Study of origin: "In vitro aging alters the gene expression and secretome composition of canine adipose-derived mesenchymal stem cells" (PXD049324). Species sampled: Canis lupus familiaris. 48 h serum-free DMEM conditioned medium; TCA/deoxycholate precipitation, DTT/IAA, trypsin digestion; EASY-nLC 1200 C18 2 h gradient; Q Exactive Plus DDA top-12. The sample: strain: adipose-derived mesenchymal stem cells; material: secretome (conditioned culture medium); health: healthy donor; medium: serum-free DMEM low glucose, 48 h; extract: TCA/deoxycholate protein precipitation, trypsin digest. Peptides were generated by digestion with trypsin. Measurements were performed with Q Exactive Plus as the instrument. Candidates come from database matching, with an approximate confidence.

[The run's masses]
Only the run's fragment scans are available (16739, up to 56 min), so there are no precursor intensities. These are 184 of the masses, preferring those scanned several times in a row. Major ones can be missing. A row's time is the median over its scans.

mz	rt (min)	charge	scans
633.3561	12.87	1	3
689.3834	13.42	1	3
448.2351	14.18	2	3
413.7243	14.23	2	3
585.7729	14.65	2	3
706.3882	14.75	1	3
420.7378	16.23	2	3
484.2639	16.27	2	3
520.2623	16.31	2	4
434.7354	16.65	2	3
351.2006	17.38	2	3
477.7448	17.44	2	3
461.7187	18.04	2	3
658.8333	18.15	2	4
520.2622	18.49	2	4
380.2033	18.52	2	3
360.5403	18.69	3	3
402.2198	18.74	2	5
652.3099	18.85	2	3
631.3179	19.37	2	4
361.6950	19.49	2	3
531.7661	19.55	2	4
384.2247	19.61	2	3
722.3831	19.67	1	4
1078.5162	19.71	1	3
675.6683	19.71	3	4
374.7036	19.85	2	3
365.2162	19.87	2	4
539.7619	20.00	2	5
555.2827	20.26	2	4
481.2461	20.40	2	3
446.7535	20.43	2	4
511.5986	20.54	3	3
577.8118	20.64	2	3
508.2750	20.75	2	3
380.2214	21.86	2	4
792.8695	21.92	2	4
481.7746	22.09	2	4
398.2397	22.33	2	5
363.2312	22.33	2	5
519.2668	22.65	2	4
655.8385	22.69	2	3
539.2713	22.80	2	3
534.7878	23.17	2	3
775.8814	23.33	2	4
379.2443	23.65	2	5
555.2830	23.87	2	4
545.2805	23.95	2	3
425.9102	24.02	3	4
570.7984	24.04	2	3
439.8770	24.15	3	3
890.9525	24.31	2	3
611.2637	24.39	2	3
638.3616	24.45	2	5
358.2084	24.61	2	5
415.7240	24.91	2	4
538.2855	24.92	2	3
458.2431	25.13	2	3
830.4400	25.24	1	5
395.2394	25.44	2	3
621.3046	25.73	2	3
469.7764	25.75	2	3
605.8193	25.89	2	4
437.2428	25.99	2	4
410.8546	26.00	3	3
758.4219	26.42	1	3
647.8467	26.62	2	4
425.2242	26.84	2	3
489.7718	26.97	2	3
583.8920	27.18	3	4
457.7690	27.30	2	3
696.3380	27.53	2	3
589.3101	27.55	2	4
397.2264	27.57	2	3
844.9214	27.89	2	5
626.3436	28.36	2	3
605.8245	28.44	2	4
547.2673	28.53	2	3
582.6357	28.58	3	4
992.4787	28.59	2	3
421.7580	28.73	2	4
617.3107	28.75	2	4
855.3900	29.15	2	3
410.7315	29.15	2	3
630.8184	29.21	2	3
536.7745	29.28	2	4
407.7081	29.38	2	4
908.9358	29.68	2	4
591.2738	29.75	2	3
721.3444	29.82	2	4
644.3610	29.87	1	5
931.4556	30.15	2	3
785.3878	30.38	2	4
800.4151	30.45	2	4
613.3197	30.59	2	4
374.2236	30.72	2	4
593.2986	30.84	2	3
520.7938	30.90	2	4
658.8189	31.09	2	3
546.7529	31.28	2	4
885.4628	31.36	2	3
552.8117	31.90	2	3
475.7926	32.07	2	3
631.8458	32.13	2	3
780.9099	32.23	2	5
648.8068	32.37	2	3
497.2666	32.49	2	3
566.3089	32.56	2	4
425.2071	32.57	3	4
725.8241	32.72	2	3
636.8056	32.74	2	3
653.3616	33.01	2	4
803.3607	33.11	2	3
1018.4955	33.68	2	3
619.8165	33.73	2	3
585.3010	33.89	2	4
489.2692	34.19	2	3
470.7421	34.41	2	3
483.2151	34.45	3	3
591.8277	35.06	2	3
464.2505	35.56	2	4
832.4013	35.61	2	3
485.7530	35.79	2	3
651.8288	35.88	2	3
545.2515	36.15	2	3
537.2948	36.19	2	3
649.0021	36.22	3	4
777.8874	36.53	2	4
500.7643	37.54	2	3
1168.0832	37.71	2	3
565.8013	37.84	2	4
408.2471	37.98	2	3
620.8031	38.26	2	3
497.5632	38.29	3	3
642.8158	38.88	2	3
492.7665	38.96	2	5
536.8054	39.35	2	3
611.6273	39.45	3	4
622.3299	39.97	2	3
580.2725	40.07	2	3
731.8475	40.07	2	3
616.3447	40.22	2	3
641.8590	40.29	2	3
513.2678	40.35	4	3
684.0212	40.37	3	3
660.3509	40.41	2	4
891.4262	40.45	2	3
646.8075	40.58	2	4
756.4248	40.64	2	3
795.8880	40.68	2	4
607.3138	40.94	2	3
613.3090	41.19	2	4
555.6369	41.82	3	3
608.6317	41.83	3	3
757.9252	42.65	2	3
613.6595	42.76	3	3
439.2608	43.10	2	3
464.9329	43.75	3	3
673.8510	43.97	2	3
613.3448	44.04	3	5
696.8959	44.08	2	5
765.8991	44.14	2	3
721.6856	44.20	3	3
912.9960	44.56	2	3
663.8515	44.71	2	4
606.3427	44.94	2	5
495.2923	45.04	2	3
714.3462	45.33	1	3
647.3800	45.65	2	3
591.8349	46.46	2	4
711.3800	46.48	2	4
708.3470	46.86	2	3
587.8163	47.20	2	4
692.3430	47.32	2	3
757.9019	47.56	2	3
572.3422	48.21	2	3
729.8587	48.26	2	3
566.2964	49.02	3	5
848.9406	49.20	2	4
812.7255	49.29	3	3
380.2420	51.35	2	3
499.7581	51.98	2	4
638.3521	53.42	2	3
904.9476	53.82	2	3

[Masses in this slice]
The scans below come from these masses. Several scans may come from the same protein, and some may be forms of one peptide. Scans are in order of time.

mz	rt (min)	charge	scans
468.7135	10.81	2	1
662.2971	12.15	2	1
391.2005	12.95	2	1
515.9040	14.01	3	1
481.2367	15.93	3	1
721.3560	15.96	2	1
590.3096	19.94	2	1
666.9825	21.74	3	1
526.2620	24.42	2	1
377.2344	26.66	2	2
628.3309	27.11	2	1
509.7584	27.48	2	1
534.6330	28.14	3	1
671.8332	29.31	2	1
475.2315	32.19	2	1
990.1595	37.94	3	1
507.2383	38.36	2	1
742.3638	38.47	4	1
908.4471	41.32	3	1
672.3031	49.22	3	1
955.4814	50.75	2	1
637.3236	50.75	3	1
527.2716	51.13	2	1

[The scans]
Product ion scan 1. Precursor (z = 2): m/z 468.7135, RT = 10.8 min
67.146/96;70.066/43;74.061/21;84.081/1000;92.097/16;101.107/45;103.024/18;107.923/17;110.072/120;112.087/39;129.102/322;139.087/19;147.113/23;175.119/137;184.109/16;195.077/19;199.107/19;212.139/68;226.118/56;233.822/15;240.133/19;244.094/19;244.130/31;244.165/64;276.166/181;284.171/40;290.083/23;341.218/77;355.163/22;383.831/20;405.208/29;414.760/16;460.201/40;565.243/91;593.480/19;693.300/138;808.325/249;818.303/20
Peak assignments: [(175.119, "y1 +R"), (276.166, "y2 +T"), (405.208, "y3 +E"), (565.243, "y4 +C[Carbamidomethyl]"), (693.300, "y5 +Q"), (808.325, "y6 +D"), (244.130, "b2 +KD"), (226.118, "b2-H2O"), (355.163, "b3-NH3"), (101.107, "a1"), (460.201, "p-NH3++"), (74.061, "imm(T)"), (84.081, "imm(K-NH3)"), (112.087, "imm(R-NH3)")]
Interpretation: KDQC[Carbamidomethyl]ETR (99%)
From: Prostaglandin-H2 D-isomerase (PTGDS, Q9XS65)

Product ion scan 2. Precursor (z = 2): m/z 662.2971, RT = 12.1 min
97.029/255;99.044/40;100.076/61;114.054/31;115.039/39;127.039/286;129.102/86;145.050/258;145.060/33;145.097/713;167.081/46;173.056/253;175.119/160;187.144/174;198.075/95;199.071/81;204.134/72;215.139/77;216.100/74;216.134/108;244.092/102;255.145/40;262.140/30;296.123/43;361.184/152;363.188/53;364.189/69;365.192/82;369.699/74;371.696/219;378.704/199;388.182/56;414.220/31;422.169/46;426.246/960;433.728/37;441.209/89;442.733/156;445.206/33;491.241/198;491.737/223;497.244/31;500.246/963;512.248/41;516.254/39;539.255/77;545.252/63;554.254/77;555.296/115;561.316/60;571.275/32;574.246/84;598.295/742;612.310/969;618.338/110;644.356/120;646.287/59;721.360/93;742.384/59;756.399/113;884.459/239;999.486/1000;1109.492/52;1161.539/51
Peak assignments: nothing assigned
Interpretation: unknown

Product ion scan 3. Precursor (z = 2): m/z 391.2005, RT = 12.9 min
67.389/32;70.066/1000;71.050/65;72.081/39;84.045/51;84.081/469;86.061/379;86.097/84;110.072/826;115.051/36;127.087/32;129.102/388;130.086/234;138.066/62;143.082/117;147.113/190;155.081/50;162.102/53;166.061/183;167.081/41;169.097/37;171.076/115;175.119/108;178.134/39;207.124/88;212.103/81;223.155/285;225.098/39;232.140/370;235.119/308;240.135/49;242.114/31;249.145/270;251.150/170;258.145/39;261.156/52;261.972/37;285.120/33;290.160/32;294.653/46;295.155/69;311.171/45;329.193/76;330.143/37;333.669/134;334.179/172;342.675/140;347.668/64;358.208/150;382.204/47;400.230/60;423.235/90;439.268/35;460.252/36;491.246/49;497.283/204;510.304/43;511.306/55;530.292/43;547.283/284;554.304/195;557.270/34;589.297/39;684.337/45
Peak assignments: [(175.119, "y1 +R"), (400.230, "y3 +QP"), (497.283, "y4 +P"), (249.145, "y4++"), (554.304, "y5 +G"), (171.076, "b1 +[Acetyl]-Q"), (285.120, "b3 +GG"), (143.082, "a1"), (212.103, "int(GGP)"), (70.066, "imm(P)"), (84.045, "imm(Q-NH3)")]
Interpretation: [Acetyl]-QGGPQPR (75%); PHSIDGR (10%)
The fragments do not clearly separate these candidates.
From: Plakophilin-3 (PKP3, A0A8C0RE99), if the peptide is right

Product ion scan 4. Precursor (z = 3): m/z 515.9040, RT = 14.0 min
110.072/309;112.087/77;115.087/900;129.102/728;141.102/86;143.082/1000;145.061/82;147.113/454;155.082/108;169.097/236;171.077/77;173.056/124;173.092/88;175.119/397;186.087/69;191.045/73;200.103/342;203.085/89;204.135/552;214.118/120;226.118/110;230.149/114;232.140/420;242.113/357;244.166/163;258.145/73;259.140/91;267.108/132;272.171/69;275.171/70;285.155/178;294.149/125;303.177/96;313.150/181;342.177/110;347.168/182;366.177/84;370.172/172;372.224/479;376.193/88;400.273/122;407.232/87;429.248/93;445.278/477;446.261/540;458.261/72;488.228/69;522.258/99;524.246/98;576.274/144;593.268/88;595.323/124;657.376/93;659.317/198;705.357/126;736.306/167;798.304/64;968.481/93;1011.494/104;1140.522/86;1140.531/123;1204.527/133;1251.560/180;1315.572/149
Peak assignments: [(147.113, "y1 +K"), (294.149, "y2 +M[Oxidation]"), (407.232, "y3 +L"), (522.258, "y4 +D"), (659.317, "y5 +H"), (488.228, "y8++ +STQ"), (1204.527, "y11 +GDG"), (143.082, "b2 +AA"), (214.118, "b3 +A"), (342.177, "b4 +Q"), (129.102, "y1-H2O"), (230.149, "y2-CH4SO"), (458.261, "y4-CH4SO"), (595.323, "y5-CH4SO"), (968.481, "y9-CH4SO"), (1140.531, "y11-CH4SO"), (115.087, "a2"), (366.177, "int(HDL)"), (110.072, "imm(H)")]
Interpretation: AAAQGDGSTQHDLM[Oxidation]K (99%)
From: Fatty acid synthase (A0A8C0RN63)

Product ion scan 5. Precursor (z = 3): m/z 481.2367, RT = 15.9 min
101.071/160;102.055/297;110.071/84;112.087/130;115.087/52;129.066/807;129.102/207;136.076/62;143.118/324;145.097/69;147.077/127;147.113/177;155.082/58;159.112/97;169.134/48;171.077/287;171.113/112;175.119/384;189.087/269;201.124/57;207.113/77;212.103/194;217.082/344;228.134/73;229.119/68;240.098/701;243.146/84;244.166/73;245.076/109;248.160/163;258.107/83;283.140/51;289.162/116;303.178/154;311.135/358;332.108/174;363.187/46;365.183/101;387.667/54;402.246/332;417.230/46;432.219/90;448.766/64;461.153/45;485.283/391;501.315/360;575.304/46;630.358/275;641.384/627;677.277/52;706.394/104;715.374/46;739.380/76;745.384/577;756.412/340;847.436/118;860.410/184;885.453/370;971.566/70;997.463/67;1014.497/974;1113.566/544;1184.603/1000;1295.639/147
Peak assignments: [(175.119, "y1 +R"), (289.162, "y3 +GG"), (485.283, "y5 +PV"), (243.146, "y5++"), (641.384, "y6 +R"), (756.412, "y7 +D"), (885.453, "y8 +E"), (1014.497, "y9 +E"), (1113.566, "y10 +V"), (1184.603, "y11 +A"), (258.107, "b2 +EQ"), (739.380, "y7-NH3"), (997.463, "y9-NH3"), (1295.639, "y12-NH3"), (240.098, "b2-H2O"), (311.135, "b3-H2O"), (102.055, "a1"), (143.118, "int(AV-CO)"), (171.113, "int(AV)"), (201.124, "int(VE-CO)"), (217.082, "int(ED-CO)"), (229.119, "int(VE)"), (245.076, "int(ED)"), (101.071, "imm(Q)"), (112.087, "imm(R-NH3)")]
Interpretation: EQAVEEDRPVGGR (90%)
From: Golgi membrane protein 1 (GOLM1, A0A8P0TF74)

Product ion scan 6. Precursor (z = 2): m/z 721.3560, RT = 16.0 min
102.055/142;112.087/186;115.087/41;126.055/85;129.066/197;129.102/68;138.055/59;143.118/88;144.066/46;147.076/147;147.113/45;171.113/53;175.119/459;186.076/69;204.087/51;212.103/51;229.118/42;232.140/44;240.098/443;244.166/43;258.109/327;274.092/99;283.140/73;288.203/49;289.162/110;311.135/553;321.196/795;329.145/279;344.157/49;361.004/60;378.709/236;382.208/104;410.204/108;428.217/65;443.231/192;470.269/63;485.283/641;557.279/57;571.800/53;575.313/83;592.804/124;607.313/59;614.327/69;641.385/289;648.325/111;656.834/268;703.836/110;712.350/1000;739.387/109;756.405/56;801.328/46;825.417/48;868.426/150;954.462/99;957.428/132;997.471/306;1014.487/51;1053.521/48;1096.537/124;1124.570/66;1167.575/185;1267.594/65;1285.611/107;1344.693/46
Same neutral mass as scan 5, in a different charge state and at about the same time. Recurring here: scan 5's b2, y1, y3, y5, y6, y7 and y9.
Peak assignments: [(175.119, "y1 +R"), (232.140, "y2 +G"), (289.162, "y3 +G"), (485.283, "y5 +PV"), (641.385, "y6 +R"), (321.196, "y6++"), (756.405, "y7 +D"), (378.709, "y7++"), (443.231, "y8++ +E"), (1014.487, "y9 +E"), (592.804, "y11++ +AV"), (656.834, "y12++ +Q"), (258.109, "b2 +EQ"), (329.145, "b3 +A"), (428.217, "b4 +V"), (801.328, "b7 +EED"), (957.428, "b8 +R"), (1267.594, "b12"), (739.387, "y7-NH3"), (868.426, "y8-NH3"), (997.471, "y9-NH3"), (1096.537, "y10-NH3"), (1167.575, "y11-NH3"), (648.325, "y12-NH3++"), (240.098, "b2-H2O"), (311.135, "b3-H2O"), (410.204, "b4-H2O"), (102.055, "a1"), (712.350, "p-H2O++"), (143.118, "int(AV-CO)"), (171.113, "int(AV)"), (229.118, "int(VE)"), (112.087, "imm(R-NH3)")]
Interpretation: EQAVEEDRPVGGR (99%)
From: Golgi membrane protein 1 (GOLM1, A0A8P0TF74)

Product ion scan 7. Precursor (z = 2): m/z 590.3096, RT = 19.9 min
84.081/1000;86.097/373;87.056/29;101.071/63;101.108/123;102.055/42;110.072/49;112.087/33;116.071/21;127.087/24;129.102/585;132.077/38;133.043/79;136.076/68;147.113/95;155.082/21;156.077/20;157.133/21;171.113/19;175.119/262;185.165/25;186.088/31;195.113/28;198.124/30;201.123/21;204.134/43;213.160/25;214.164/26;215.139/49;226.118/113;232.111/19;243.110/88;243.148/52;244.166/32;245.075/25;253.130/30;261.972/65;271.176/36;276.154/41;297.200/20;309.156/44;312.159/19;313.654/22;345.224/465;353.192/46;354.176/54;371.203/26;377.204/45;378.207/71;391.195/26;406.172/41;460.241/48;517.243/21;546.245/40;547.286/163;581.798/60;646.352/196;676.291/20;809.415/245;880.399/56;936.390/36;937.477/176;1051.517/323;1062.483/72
Peak assignments: [(175.119, "y1 +R"), (345.224, "y3 +GL"), (547.286, "y5 +SD"), (646.352, "y6 +V"), (809.415, "y7 +Y"), (937.477, "y8 +Q"), (1051.517, "y9 +N"), (243.148, "b2 +KN"), (371.203, "b3 +Q"), (271.176, "y2-NH3"), (226.118, "b2-NH3"), (353.192, "b3-H2O"), (354.176, "b3-NH3"), (517.243, "b4-NH3"), (101.108, "a1"), (581.798, "p-NH3++"), (171.113, "int(GL)"), (243.110, "int(NQ)"), (391.195, "int(QYV)"), (406.172, "int(NQY)"), (84.081, "imm(K-NH3)"), (86.097, "imm(L/I)"), (87.056, "imm(N)"), (101.071, "imm(Q)"), (112.087, "imm(R-NH3)"), (136.076, "imm(Y)")]
Interpretation: KNQYVSDGLR (99%)
From: Spondin-2 (SPON2, A0A8C0Q5G8)

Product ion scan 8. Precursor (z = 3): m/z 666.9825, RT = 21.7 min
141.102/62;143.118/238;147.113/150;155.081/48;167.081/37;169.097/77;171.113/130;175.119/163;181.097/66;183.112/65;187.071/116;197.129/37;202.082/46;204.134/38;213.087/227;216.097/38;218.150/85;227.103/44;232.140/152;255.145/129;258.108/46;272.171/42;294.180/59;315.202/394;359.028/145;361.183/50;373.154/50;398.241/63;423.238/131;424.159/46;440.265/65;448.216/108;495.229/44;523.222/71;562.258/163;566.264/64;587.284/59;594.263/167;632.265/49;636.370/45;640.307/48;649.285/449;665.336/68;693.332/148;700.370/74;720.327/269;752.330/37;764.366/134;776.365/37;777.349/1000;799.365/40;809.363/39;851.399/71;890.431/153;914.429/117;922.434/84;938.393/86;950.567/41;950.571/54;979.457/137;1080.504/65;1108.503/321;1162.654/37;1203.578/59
Peak assignments: [(175.119, "y1 +R"), (232.140, "y2 +G"), (361.183, "y3 +E"), (181.097, "y3++"), (448.216, "y4 +S"), (562.258, "y5 +N"), (649.285, "y6 +S"), (720.327, "y7 +A"), (777.349, "y8 +G"), (890.431, "y9 +L"), (171.113, "b2 +AV"), (594.263, "b6"), (693.332, "b7 +V"), (764.366, "b8 +A"), (851.399, "b9 +S"), (922.434, "b10 +A"), (979.457, "b11 +G"), (1108.503, "b12 +E"), (216.097, "y4-NH3++"), (632.265, "y6-NH3"), (1203.578, "b13-H2O"), (143.118, "a2"), (566.264, "a6"), (665.336, "a7"), (1080.504, "a12"), (187.071, "int(GE)"), (202.082, "int(SN)"), (258.108, "int(AGE)"), (424.159, "int(GNDH)")]
Interpretation: AVGNDHVASAGELGASNSEGR isolated at M+1 (99%)
From: LRR binding FLII interacting protein 1 (A0A8C0T3K9)

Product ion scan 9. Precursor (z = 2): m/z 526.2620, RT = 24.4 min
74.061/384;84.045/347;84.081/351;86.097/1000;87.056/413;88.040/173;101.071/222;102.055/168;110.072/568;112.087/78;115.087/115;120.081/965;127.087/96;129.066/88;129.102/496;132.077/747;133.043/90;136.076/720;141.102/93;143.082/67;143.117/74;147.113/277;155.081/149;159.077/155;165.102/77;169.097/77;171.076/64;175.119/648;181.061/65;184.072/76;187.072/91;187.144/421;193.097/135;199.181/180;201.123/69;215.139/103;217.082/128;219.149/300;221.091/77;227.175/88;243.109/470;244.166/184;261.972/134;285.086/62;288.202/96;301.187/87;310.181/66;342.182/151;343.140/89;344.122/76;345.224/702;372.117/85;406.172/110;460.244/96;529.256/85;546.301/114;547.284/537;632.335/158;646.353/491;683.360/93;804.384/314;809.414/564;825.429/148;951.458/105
Relative to scan 7, the neutral mass is about 128.10 Da lighter. Shared peaks include scan 7's y1, y3, y5, y6 and y7. Moved by the same mass: scan 7's b3 to 243.109 (b2 here).
Peak assignments: [(175.119, "y1 +R"), (288.202, "y2 +L"), (345.224, "y3 +G"), (547.284, "y5 +SD"), (646.353, "y6 +V"), (809.414, "y7 +Y"), (243.109, "b2 +NQ"), (406.172, "b3 +Y"), (87.056, "a1"), (84.045, "imm(Q-NH3)"), (86.097, "imm(L/I)"), (88.040, "imm(D)"), (101.071, "imm(Q)"), (112.087, "imm(R-NH3)"), (136.076, "imm(Y)")]
Interpretation: NQYVSDGLR (99%)
From: Spondin-2 (SPON2, A0A8C0Q5G8)

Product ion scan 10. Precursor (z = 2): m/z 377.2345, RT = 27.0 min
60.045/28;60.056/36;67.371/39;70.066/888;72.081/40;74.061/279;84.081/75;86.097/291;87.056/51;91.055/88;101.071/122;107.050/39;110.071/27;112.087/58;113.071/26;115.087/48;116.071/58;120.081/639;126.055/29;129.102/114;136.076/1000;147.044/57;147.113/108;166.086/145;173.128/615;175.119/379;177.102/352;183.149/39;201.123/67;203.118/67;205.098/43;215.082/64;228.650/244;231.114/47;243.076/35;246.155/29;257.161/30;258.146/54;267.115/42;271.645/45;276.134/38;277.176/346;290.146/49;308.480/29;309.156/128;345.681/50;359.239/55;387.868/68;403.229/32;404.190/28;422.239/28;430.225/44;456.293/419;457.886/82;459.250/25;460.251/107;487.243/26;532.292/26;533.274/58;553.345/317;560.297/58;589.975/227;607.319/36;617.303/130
Peak assignments: [(175.119, "y1 +R"), (246.155, "y2 +A"), (359.239, "y3 +I"), (456.293, "y4 +P"), (228.650, "y4++"), (553.345, "y5 +P"), (277.176, "y5++"), (201.123, "b2 +SL"), (60.045, "a1"), (173.128, "a2"), (70.066, "imm(P)"), (86.097, "imm(L/I)"), (112.087, "imm(R-NH3)")]
Interpretation: SLPPIAR (65%)
From: Spondin-2 (SPON2, A0A8C0Q5G8), if the peptide is right

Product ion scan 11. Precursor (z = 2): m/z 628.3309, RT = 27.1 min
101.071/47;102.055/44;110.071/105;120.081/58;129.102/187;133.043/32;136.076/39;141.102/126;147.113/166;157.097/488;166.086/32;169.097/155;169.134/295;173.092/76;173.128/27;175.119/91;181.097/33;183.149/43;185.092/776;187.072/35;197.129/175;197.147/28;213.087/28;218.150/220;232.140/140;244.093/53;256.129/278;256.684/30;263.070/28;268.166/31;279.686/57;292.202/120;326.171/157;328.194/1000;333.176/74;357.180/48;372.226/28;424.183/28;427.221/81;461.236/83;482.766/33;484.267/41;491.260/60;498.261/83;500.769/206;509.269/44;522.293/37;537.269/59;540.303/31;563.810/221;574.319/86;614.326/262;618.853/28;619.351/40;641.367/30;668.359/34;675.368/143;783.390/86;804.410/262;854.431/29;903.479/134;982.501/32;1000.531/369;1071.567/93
Peak assignments: [(147.113, "y1 +K"), (218.150, "y2 +A"), (333.176, "y3 +D"), (461.236, "y4 +Q"), (574.319, "y5 +L"), (675.368, "y6 +T"), (804.410, "y7 +E"), (903.479, "y8 +V"), (1000.531, "y9 +P"), (500.769, "y9++"), (1071.567, "y10 +A"), (185.092, "b2 +SP"), (256.129, "b3 +A"), (129.102, "y1-H2O"), (157.097, "a2"), (141.102, "int(PA-CO)"), (169.097, "int(PA)"), (169.134, "int(PV-CO)"), (187.072, "int(DA)"), (197.129, "int(PV)"), (244.093, "int(QD)"), (268.166, "int(APV)"), (326.171, "int(PVE)"), (357.180, "int(LQD)"), (427.221, "int(PVET)"), (540.303, "int(PVETL)"), (668.359, "int(PVETLQ)"), (101.071, "imm(Q)"), (102.055, "imm(E)")]
Interpretation: SPAPVETLQDAK (99%)
From: LRR binding FLII interacting protein 1 (A0A8C0T3K9)

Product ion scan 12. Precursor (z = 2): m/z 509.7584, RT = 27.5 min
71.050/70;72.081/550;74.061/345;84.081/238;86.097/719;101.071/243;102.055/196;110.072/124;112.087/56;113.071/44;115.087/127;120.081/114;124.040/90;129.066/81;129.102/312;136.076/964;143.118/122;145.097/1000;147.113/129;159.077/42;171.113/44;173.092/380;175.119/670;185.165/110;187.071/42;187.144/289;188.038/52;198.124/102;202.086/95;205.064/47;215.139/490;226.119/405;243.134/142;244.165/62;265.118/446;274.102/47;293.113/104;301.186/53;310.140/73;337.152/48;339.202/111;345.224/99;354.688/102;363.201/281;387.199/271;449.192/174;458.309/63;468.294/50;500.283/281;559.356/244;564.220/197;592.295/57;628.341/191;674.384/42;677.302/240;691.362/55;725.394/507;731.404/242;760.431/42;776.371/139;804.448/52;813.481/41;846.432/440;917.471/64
Peak assignments: [(175.119, "y1 +R"), (345.224, "y3 +GL"), (458.309, "y4 +L"), (559.356, "y5 +T"), (674.384, "y6 +D"), (731.404, "y7 +G"), (846.432, "y8 +D"), (917.471, "y9 +A"), (173.092, "b2 +TA"), (74.061, "a1"), (145.097, "a2"), (274.102, "int(GDT)"), (86.097, "imm(L/I)"), (112.087, "imm(R-NH3)")]
Interpretation: TADGDTLGLR (90%)
From: LRR binding FLII interacting protein 1 (A0A8C0T3K9)

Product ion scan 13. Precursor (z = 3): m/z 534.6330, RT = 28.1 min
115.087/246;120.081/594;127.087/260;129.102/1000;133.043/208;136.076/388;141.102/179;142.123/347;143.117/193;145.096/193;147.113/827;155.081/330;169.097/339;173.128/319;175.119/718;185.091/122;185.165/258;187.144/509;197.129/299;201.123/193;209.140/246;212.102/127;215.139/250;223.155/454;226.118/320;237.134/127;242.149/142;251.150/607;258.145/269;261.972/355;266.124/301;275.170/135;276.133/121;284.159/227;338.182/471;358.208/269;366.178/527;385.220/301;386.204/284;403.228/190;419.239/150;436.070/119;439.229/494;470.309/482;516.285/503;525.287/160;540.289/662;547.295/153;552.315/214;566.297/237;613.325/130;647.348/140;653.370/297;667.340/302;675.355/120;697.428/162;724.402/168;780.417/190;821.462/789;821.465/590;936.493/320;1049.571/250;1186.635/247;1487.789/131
Peak assignments: [(147.113, "y1 +K"), (275.170, "y2 +Q"), (403.228, "y3 +Q"), (540.289, "y4 +H"), (653.370, "y5 +L"), (724.402, "y6 +A"), (821.462, "y7 +P"), (936.493, "y8 +D"), (1049.571, "y9 +I"), (525.287, "y9++"), (1186.635, "y10 +H"), (1487.789, "y13 +TSI"), (215.139, "b2 +IT"), (552.315, "b5 +SIH"), (780.417, "b7 +ID"), (129.102, "y1-H2O"), (258.145, "y2-NH3"), (385.220, "y3-H2O"), (386.204, "y3-NH3"), (516.285, "y9-H2O++"), (197.129, "b2-H2O"), (284.159, "b3-H2O"), (187.144, "a2"), (338.182, "int(SIH)"), (366.178, "int(HID)"), (419.239, "int(PALH)"), (439.229, "int(TSIH)"), (547.295, "int(PALHQ)"), (675.355, "int(PALHQQ)")]
Interpretation: ITSIHIDPALHQQK isolated at M+1 (99%)
From: Fatty acid synthase (A0A8C0RN63)

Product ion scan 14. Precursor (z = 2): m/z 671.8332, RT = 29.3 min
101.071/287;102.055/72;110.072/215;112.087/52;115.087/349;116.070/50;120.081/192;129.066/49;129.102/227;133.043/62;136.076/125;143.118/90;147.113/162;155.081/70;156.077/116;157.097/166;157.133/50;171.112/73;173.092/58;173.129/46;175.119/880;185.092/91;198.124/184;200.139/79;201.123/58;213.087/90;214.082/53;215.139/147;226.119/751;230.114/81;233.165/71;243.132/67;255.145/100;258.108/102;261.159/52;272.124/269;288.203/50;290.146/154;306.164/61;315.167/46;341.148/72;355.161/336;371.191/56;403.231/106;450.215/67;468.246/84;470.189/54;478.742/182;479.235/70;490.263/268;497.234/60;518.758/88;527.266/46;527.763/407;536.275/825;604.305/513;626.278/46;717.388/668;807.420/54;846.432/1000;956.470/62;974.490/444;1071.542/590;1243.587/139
Peak assignments: [(175.119, "y1 +R"), (290.146, "y2 +D"), (403.231, "y3 +I"), (490.263, "y4 +S"), (604.305, "y5 +N"), (717.388, "y6 +L"), (846.432, "y7 +E"), (974.490, "y8 +Q"), (1071.542, "y9 +P"), (536.275, "y9++"), (1243.587, "y11 +GD"), (157.097, "b2 +VG"), (272.124, "b3 +D"), (497.234, "b5 +PQ"), (626.278, "b6 +E"), (478.742, "y8-H2O++"), (479.235, "y8-NH3++"), (527.266, "y9-H2O++"), (527.763, "y9-NH3++"), (129.102, "a2"), (173.129, "int(SI-CO)"), (185.092, "int(DP-CO)"), (198.124, "int(PQ-CO)"), (201.123, "int(SI)"), (213.087, "int(DP)"), (215.139, "int(EL-CO)"), (226.119, "int(PQ)"), (230.114, "int(QE-CO)"), (243.132, "int(EL)"), (258.108, "int(QE)"), (315.167, "int(LNS)"), (341.148, "int(DPQ)"), (355.161, "int(PQE)"), (371.191, "int(QEL)"), (468.246, "int(PQEL)"), (470.189, "int(DPQE)"), (101.071, "imm(Q)"), (102.055, "imm(E)"), (112.087, "imm(R-NH3)")]
Interpretation: VGDPQELNSIDR (99%)
From: Fatty acid synthase (A0A8C0RN63)

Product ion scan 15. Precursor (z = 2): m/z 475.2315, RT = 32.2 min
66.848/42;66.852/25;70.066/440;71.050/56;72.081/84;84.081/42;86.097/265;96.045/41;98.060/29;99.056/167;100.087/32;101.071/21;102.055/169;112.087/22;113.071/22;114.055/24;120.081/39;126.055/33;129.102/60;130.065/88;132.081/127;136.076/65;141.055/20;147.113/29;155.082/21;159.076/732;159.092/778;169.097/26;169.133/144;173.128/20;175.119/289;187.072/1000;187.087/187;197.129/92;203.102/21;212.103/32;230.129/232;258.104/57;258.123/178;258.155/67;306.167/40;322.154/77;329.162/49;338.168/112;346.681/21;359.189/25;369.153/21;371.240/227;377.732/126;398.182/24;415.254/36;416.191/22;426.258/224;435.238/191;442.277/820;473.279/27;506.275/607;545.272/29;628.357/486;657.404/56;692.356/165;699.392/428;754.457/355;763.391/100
Peak assignments: [(175.119, "y1 +R"), (322.154, "y2 +M[Oxidation]"), (435.238, "y3 +L"), (506.275, "y4 +A"), (692.356, "y5 +W"), (346.681, "y5++"), (763.391, "y6 +A"), (187.072, "b2 +GE"), (258.155, "y2-CH4SO"), (371.240, "y3-CH4SO"), (442.277, "y4-CH4SO"), (628.357, "y5-CH4SO"), (338.168, "y5-NH3++"), (699.392, "y6-CH4SO"), (159.076, "a2"), (230.129, "int(AW-CO)"), (258.123, "int(AW)"), (329.162, "int(AWA)"), (86.097, "imm(L/I)"), (102.055, "imm(E)"), (112.087, "imm(R-NH3)"), (159.092, "imm(W)")]
Interpretation: GEAWALM[Oxidation]R (99%)
From: Spondin-2 (SPON2, A0A8C0Q5G8)

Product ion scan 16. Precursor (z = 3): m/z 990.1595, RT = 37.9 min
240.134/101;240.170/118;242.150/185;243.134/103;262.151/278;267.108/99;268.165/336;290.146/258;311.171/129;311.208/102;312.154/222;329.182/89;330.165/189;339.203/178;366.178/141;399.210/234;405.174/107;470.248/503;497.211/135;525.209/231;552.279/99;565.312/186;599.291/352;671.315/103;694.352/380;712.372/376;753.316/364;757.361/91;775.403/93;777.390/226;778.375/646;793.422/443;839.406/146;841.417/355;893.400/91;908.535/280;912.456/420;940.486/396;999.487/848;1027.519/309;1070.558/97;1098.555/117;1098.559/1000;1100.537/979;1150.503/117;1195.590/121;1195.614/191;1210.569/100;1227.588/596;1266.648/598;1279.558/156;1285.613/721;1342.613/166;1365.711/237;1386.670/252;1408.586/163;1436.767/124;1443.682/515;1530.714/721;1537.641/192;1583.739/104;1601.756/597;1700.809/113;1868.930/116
Peak assignments: [(262.151, "y2 +SR"), (399.210, "y3 +H"), (470.248, "y4 +A"), (599.291, "y5 +E"), (712.372, "y6 +L"), (841.417, "y7 +E"), (912.456, "y8 +A"), (999.487, "y9 +S"), (1100.537, "y10 +T"), (1285.613, "y12 +GQ"), (1386.670, "y13 +T"), (1443.682, "y14 +G"), (1530.714, "y15 +S"), (1601.756, "y16 +A"), (1700.809, "y17 +V"), (1868.930, "y19 +PA"), (242.150, "b2 +LQ"), (329.182, "b3 +S"), (565.312, "b5 +VH"), (694.352, "b6 +E"), (793.422, "b7 +V"), (940.486, "b8 +F"), (1027.519, "b9 +S"), (1098.559, "b10 +A"), (1195.614, "b11 +P"), (1266.648, "b12 +A"), (1365.711, "b13 +V"), (1436.767, "b14 +A"), (1210.569, "y11-H2O"), (1583.739, "y16-H2O"), (311.171, "b3-H2O"), (312.154, "b3-NH3"), (775.403, "b7-H2O"), (1070.558, "a10"), (240.134, "int(APA)"), (243.134, "int(EL)"), (267.108, "int(HE)"), (268.165, "int(PAV)"), (339.203, "int(APAV)"), (366.178, "int(VHE)")]
Interpretation: LQSVHEVFSAPAVASGTGQTSAELEAHSR isolated at M+2 (99%)
From: Spondin-2 (SPON2, A0A8C0Q5G8)

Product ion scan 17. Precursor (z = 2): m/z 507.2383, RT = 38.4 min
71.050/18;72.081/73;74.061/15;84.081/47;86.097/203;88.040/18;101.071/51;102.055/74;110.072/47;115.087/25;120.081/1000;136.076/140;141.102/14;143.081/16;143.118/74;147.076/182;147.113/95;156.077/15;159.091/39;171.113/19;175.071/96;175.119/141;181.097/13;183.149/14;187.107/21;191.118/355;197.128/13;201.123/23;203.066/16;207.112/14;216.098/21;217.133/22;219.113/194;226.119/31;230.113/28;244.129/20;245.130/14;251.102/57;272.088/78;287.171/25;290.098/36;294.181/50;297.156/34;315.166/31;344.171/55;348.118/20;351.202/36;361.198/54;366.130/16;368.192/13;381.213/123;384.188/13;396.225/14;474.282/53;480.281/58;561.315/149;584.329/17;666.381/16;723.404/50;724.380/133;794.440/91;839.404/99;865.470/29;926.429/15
Peak assignments: [(175.119, "y1 +R"), (361.198, "y2 +W"), (474.282, "y3 +L"), (561.315, "y4 +S"), (724.380, "y5 +Y"), (839.404, "y6 +D"), (926.429, "y7 +S"), (175.071, "b2 +SS"), (290.098, "b3 +D"), (344.171, "y2-NH3"), (272.088, "b3-H2O"), (147.076, "a2"), (348.118, "int(SDY-H2O)"), (366.130, "int(SDY)"), (86.097, "imm(L/I)"), (88.040, "imm(D)"), (136.076, "imm(Y)"), (159.091, "imm(W)")]
Interpretation: SSDYSLWR (99%)
From: Spondin-2 (SPON2, A0A8C0Q5G8)

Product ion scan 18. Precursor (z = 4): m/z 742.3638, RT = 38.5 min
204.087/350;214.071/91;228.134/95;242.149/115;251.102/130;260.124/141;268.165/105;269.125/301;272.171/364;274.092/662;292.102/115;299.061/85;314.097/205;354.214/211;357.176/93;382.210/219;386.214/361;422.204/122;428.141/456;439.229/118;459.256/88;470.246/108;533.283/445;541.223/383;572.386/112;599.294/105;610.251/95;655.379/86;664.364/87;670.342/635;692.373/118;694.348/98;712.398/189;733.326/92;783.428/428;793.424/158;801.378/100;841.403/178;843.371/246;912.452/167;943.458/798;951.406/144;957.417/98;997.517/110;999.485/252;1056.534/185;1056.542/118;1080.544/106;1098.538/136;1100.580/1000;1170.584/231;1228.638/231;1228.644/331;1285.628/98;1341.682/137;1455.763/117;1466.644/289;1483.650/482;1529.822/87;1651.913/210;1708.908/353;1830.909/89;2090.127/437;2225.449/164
Peak assignments: [(470.246, "y4"), (599.294, "y5 +E"), (841.403, "y7 +EL"), (912.452, "y8 +A"), (999.485, "y9 +S"), (1285.628, "y12 +GQT"), (801.378, "y16++"), (242.149, "b2 +LQ"), (694.348, "b6"), (793.424, "b7 +V"), (1098.538, "b10 +FSA"), (1080.544, "b10-H2O")]
Interpretation: LQSVHEVFSAPAVASGTGQTSAELEAHSR (90%)
From: Spondin-2 (SPON2, A0A8C0Q5G8)

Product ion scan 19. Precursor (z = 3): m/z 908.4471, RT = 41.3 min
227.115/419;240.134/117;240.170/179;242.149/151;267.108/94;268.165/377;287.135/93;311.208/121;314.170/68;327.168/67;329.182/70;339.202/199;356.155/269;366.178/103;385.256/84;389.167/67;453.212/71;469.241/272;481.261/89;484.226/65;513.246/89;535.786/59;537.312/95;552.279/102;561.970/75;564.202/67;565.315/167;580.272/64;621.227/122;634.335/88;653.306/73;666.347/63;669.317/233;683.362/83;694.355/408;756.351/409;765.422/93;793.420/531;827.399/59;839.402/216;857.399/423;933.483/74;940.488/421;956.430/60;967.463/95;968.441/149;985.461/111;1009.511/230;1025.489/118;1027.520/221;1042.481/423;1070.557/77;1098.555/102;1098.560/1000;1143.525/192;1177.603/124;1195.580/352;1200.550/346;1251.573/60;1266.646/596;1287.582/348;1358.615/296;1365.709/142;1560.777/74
Relative to scan 18, this peptide measures about 243.11 Da lighter. Shared peaks include that scan's b2, b6, b7 and b10.
Peak assignments: [(227.115, "y2 +AH"), (356.155, "y3 +E"), (469.241, "y4 +L"), (669.317, "y6 +AE"), (756.351, "y7 +S"), (857.399, "y8 +T"), (985.461, "y9 +Q"), (1042.481, "y10 +G"), (1143.525, "y11 +T"), (1200.550, "y12 +G"), (1287.582, "y13 +S"), (1358.615, "y14 +A"), (242.149, "b2 +LQ"), (329.182, "b3 +S"), (565.315, "b5 +VH"), (694.355, "b6 +E"), (793.420, "b7 +V"), (940.488, "b8 +F"), (1027.520, "b9 +S"), (1098.560, "b10 +A"), (1266.646, "b12 +PA"), (1365.709, "b13 +V"), (683.362, "b13++"), (580.272, "y5-H2O"), (968.441, "y9-NH3"), (484.226, "y9-H2O++"), (1009.511, "b9-H2O"), (1177.603, "b11-H2O"), (537.312, "a5"), (765.422, "a7"), (1070.557, "a10"), (240.134, "int(APA)"), (267.108, "int(HE)"), (268.165, "int(PAV)"), (287.135, "int(TGQ)"), (314.170, "int(AEL)"), (327.168, "int(SAPA)"), (339.202, "int(APAV)"), (366.178, "int(VHE)"), (389.167, "int(TSAE)"), (453.212, "int(SVHE)"), (513.246, "int(HEVF)")]
Interpretation: LQSVHEVFSAPAVASGTGQTSAELEAH (99%)
From: Spondin-2 (SPON2, A0A8C0Q5G8)

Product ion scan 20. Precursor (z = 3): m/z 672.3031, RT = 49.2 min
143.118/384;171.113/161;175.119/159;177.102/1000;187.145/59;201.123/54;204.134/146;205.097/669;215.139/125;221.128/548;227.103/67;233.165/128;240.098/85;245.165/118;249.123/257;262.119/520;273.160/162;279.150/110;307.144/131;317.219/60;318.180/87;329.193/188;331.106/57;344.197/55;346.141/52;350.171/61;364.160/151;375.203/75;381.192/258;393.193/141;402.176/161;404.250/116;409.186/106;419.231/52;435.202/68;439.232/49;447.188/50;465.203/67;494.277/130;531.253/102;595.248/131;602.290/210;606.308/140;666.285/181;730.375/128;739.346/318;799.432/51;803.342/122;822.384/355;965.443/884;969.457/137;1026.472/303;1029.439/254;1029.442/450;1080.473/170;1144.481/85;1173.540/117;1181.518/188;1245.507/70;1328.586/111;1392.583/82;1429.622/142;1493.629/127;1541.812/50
Peak assignments: [(175.119, "y1 +R"), (393.193, "y3 +AM[Oxidation]"), (595.248, "y5 +SD"), (666.285, "y6 +A"), (803.342, "y7 +H"), (402.176, "y7++"), (1029.442, "y9 +PE"), (1144.481, "y10 +D"), (1245.507, "y11 +T"), (1392.583, "y12 +F"), (1493.629, "y13 +T"), (205.097, "b2 +GF"), (262.119, "b3 +G"), (409.186, "b4 +F"), (329.193, "y3-CH4SO"), (531.253, "y5-CH4SO"), (602.290, "y6-CH4SO"), (739.346, "y7-CH4SO"), (965.443, "y9-CH4SO"), (1080.473, "y10-CH4SO"), (1181.518, "y11-CH4SO"), (1328.586, "y12-CH4SO"), (177.102, "a2"), (381.192, "a4"), (318.180, "int(GFI)"), (350.171, "int(TFT)"), (364.160, "int(PEH)"), (419.231, "int(GFIT)")]
Interpretation: GFGFITFTDPEHASDAM[Oxidation]R (99%)
From: RNA-binding protein 3 (RBM3, A0A8I3PWB3)

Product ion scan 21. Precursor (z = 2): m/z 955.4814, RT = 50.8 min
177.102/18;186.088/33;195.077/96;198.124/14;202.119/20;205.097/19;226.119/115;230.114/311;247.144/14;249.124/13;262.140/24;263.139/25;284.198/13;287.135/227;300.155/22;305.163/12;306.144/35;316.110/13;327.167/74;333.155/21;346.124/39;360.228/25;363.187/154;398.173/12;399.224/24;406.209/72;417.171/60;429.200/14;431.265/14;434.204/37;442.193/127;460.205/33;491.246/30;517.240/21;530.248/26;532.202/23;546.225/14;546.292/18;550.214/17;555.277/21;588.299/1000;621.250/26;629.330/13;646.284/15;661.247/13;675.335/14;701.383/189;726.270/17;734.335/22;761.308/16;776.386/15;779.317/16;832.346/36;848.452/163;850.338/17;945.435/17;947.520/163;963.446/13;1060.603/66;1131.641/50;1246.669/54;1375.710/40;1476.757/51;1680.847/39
Peak assignments: [(262.140, "y2 +DK"), (363.187, "y3 +T"), (491.246, "y4 +Q"), (588.299, "y5 +P"), (701.383, "y6 +L"), (848.452, "y7 +F"), (947.520, "y8 +V"), (1060.603, "y9 +I"), (1131.641, "y10 +A"), (1246.669, "y11 +D"), (1375.710, "y12 +E"), (1476.757, "y13 +T"), (1680.847, "y15 +GF"), (230.114, "b2 +TQ"), (287.135, "b3 +G"), (434.204, "b4 +F"), (779.317, "b7 +TED"), (963.446, "b9 +AI"), (517.240, "b5-H2O"), (646.284, "b6-H2O"), (761.308, "b7-H2O"), (832.346, "b8-H2O"), (945.435, "b9-H2O"), (202.119, "a2"), (406.209, "a4"), (177.102, "int(GF-CO)"), (186.088, "int(QG)"), (198.124, "int(PQ-CO)"), (205.097, "int(GF)"), (226.119, "int(PQ)"), (247.144, "int(VF)"), (249.124, "int(FT)"), (284.198, "int(AIV)"), (300.155, "int(DAI)"), (306.144, "int(GFT)"), (327.167, "int(PQT)"), (333.155, "int(QGF)"), (346.124, "int(TED)"), (360.228, "int(IVF)"), (399.224, "int(DAIV)"), (429.200, "int(EDAI)"), (431.265, "int(AIVF)"), (442.193, "int(PQTD)")]
Interpretation: TQGFTEDAIVFLPQTDK (99%)
From: Prostaglandin-H2 D-isomerase (PTGDS, Q9XS65)

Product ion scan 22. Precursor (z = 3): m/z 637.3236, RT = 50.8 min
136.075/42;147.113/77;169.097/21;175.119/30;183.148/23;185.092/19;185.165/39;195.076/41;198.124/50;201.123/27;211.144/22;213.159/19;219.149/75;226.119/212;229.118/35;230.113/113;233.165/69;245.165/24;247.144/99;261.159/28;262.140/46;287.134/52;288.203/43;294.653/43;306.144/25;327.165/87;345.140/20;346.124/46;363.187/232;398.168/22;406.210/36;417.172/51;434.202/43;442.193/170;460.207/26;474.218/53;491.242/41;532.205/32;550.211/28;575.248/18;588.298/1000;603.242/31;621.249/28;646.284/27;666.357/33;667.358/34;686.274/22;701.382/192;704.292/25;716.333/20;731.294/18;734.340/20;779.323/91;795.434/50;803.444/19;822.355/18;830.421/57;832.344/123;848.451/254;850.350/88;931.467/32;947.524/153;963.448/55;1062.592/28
The same neutral mass as scan 21, in a different charge state and at about the same time. The peaks in common include that scan's b9, y2, y3, y4, y5, y6, y7 and y8.
Peak assignments: [(147.113, "y1 +K"), (262.140, "y2 +D"), (363.187, "y3 +T"), (491.242, "y4 +Q"), (588.298, "y5 +P"), (294.653, "y5++"), (701.382, "y6 +L"), (848.451, "y7 +F"), (947.524, "y8 +V"), (230.113, "b2 +TQ"), (287.134, "b3 +G"), (434.202, "b4 +F"), (779.323, "b7 +TED"), (850.350, "b8 +A"), (963.448, "b9 +I"), (474.218, "y4-NH3"), (417.172, "b4-NH3"), (646.284, "b6-H2O"), (832.344, "b8-H2O"), (406.210, "a4"), (183.148, "int(LP-CO)"), (185.165, "int(IV-CO)"), (198.124, "int(PQ-CO)"), (211.144, "int(LP)"), (213.159, "int(IV)"), (219.149, "int(VF-CO)"), (226.119, "int(PQ)"), (233.165, "int(FL-CO)"), (247.144, "int(VF)"), (261.159, "int(FL)"), (306.144, "int(GFT)"), (327.165, "int(PQT)"), (345.140, "int(QTD)"), (346.124, "int(TED)"), (442.193, "int(PQTD)")]
Interpretation: TQGFTEDAIVFLPQTDK (99%)
From: Prostaglandin-H2 D-isomerase (PTGDS, Q9XS65)

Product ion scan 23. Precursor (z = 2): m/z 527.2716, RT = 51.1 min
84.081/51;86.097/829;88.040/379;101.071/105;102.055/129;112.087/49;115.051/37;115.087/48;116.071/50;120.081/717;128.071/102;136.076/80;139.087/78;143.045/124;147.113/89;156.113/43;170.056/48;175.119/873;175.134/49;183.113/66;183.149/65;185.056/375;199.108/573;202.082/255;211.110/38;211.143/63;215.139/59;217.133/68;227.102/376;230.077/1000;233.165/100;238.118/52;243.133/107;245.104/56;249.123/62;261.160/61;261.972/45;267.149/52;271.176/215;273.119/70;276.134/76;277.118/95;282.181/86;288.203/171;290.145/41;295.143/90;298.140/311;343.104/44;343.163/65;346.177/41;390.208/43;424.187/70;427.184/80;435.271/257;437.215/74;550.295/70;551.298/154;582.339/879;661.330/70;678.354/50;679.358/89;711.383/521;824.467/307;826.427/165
Peak assignments: [(175.119, "y1 +R"), (288.203, "y2 +L"), (435.271, "y3 +F"), (582.339, "y4 +F"), (711.383, "y5 +E"), (824.467, "y6 +L"), (230.077, "b2 +DN"), (343.163, "b3 +L"), (271.176, "y2-NH3"), (88.040, "a1"), (202.082, "a2"), (215.139, "int(LE-CO)"), (233.165, "int(FL-CO)"), (243.133, "int(LE)"), (249.123, "int(EF-CO)"), (261.160, "int(FL)"), (267.149, "int(FF-CO)"), (277.118, "int(EF)"), (295.143, "int(FF)"), (424.187, "int(EFF)"), (86.097, "imm(L/I)"), (102.055, "imm(E)"), (112.087, "imm(R-NH3)"), (120.081, "imm(F)")]
Interpretation: DNLEFFLR (99%)
From: Fatty acid synthase (A0A8C0RN63)

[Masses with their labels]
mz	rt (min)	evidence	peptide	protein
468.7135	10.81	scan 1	KDQC[Carbamidomethyl]ETR	PTGDS
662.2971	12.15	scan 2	unassigned	-
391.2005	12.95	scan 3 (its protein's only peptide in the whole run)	[Acetyl]-QGGPQPR (uncertain)	PKP3, if the peptide is right (rests on one peptide)
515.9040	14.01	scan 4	AAAQGDGSTQHDLM[Oxidation]K	Fatty acid synthase (A0A8C0RN63)
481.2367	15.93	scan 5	EQAVEEDRPVGGR	GOLM1
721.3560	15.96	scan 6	EQAVEEDRPVGGR	GOLM1
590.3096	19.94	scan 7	KNQYVSDGLR	SPON2
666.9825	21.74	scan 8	AVGNDHVASAGELGASNSEGR isolated at M+1	LRR binding FLII interacting protein 1 (A0A8C0T3K9)
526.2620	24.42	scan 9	NQYVSDGLR	SPON2
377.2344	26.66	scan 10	SLPPIAR (uncertain)	SPON2, if the peptide is right
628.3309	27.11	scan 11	SPAPVETLQDAK	LRR binding FLII interacting protein 1 (A0A8C0T3K9)
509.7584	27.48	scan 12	TADGDTLGLR	LRR binding FLII interacting protein 1 (A0A8C0T3K9)
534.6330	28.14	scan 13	ITSIHIDPALHQQK isolated at M+1	Fatty acid synthase (A0A8C0RN63)
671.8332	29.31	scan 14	VGDPQELNSIDR	Fatty acid synthase (A0A8C0RN63)
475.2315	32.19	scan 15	GEAWALM[Oxidation]R	SPON2
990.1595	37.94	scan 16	LQSVHEVFSAPAVASGTGQTSAELEAHSR isolated at M+2	SPON2
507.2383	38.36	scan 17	SSDYSLWR	SPON2
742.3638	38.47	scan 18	LQSVHEVFSAPAVASGTGQTSAELEAHSR	SPON2
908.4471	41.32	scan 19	LQSVHEVFSAPAVASGTGQTSAELEAH	SPON2
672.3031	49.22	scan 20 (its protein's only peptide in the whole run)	GFGFITFTDPEHASDAM[Oxidation]R	RBM3 (rests on one peptide)
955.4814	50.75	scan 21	TQGFTEDAIVFLPQTDK	PTGDS
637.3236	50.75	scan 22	TQGFTEDAIVFLPQTDK	PTGDS
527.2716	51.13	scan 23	DNLEFFLR	Fatty acid synthase (A0A8C0RN63)

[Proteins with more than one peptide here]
- Scans 1, 21 and 22: 2 peptides of Prostaglandin-H2 D-isomerase (PTGDS, Q9XS65). These scans cover residues 86-92 and 169-185 of its 191 residues.
- Scans 4, 13, 14 and 23: 4 peptides of Fatty acid synthase (A0A8C0RN63). These scans cover residues 494-505, 989-996, 1258-1271 and 2328-2342 of its 2725 residues.
- Scans 7, 9, 15, 16, 17, 18 and 19: 6 peptides of Spondin-2 (SPON2, A0A8C0Q5G8). These scans cover residues 91-108, 114-121 and 130-158 of its 344 residues. Scan 10 may belong here too.
- Scans 8, 11 and 12: 3 peptides of LRR binding FLII interacting protein 1 (A0A8C0T3K9). These scans cover residues 824-835, 914-923 and 1006-1026 of its 1045 residues.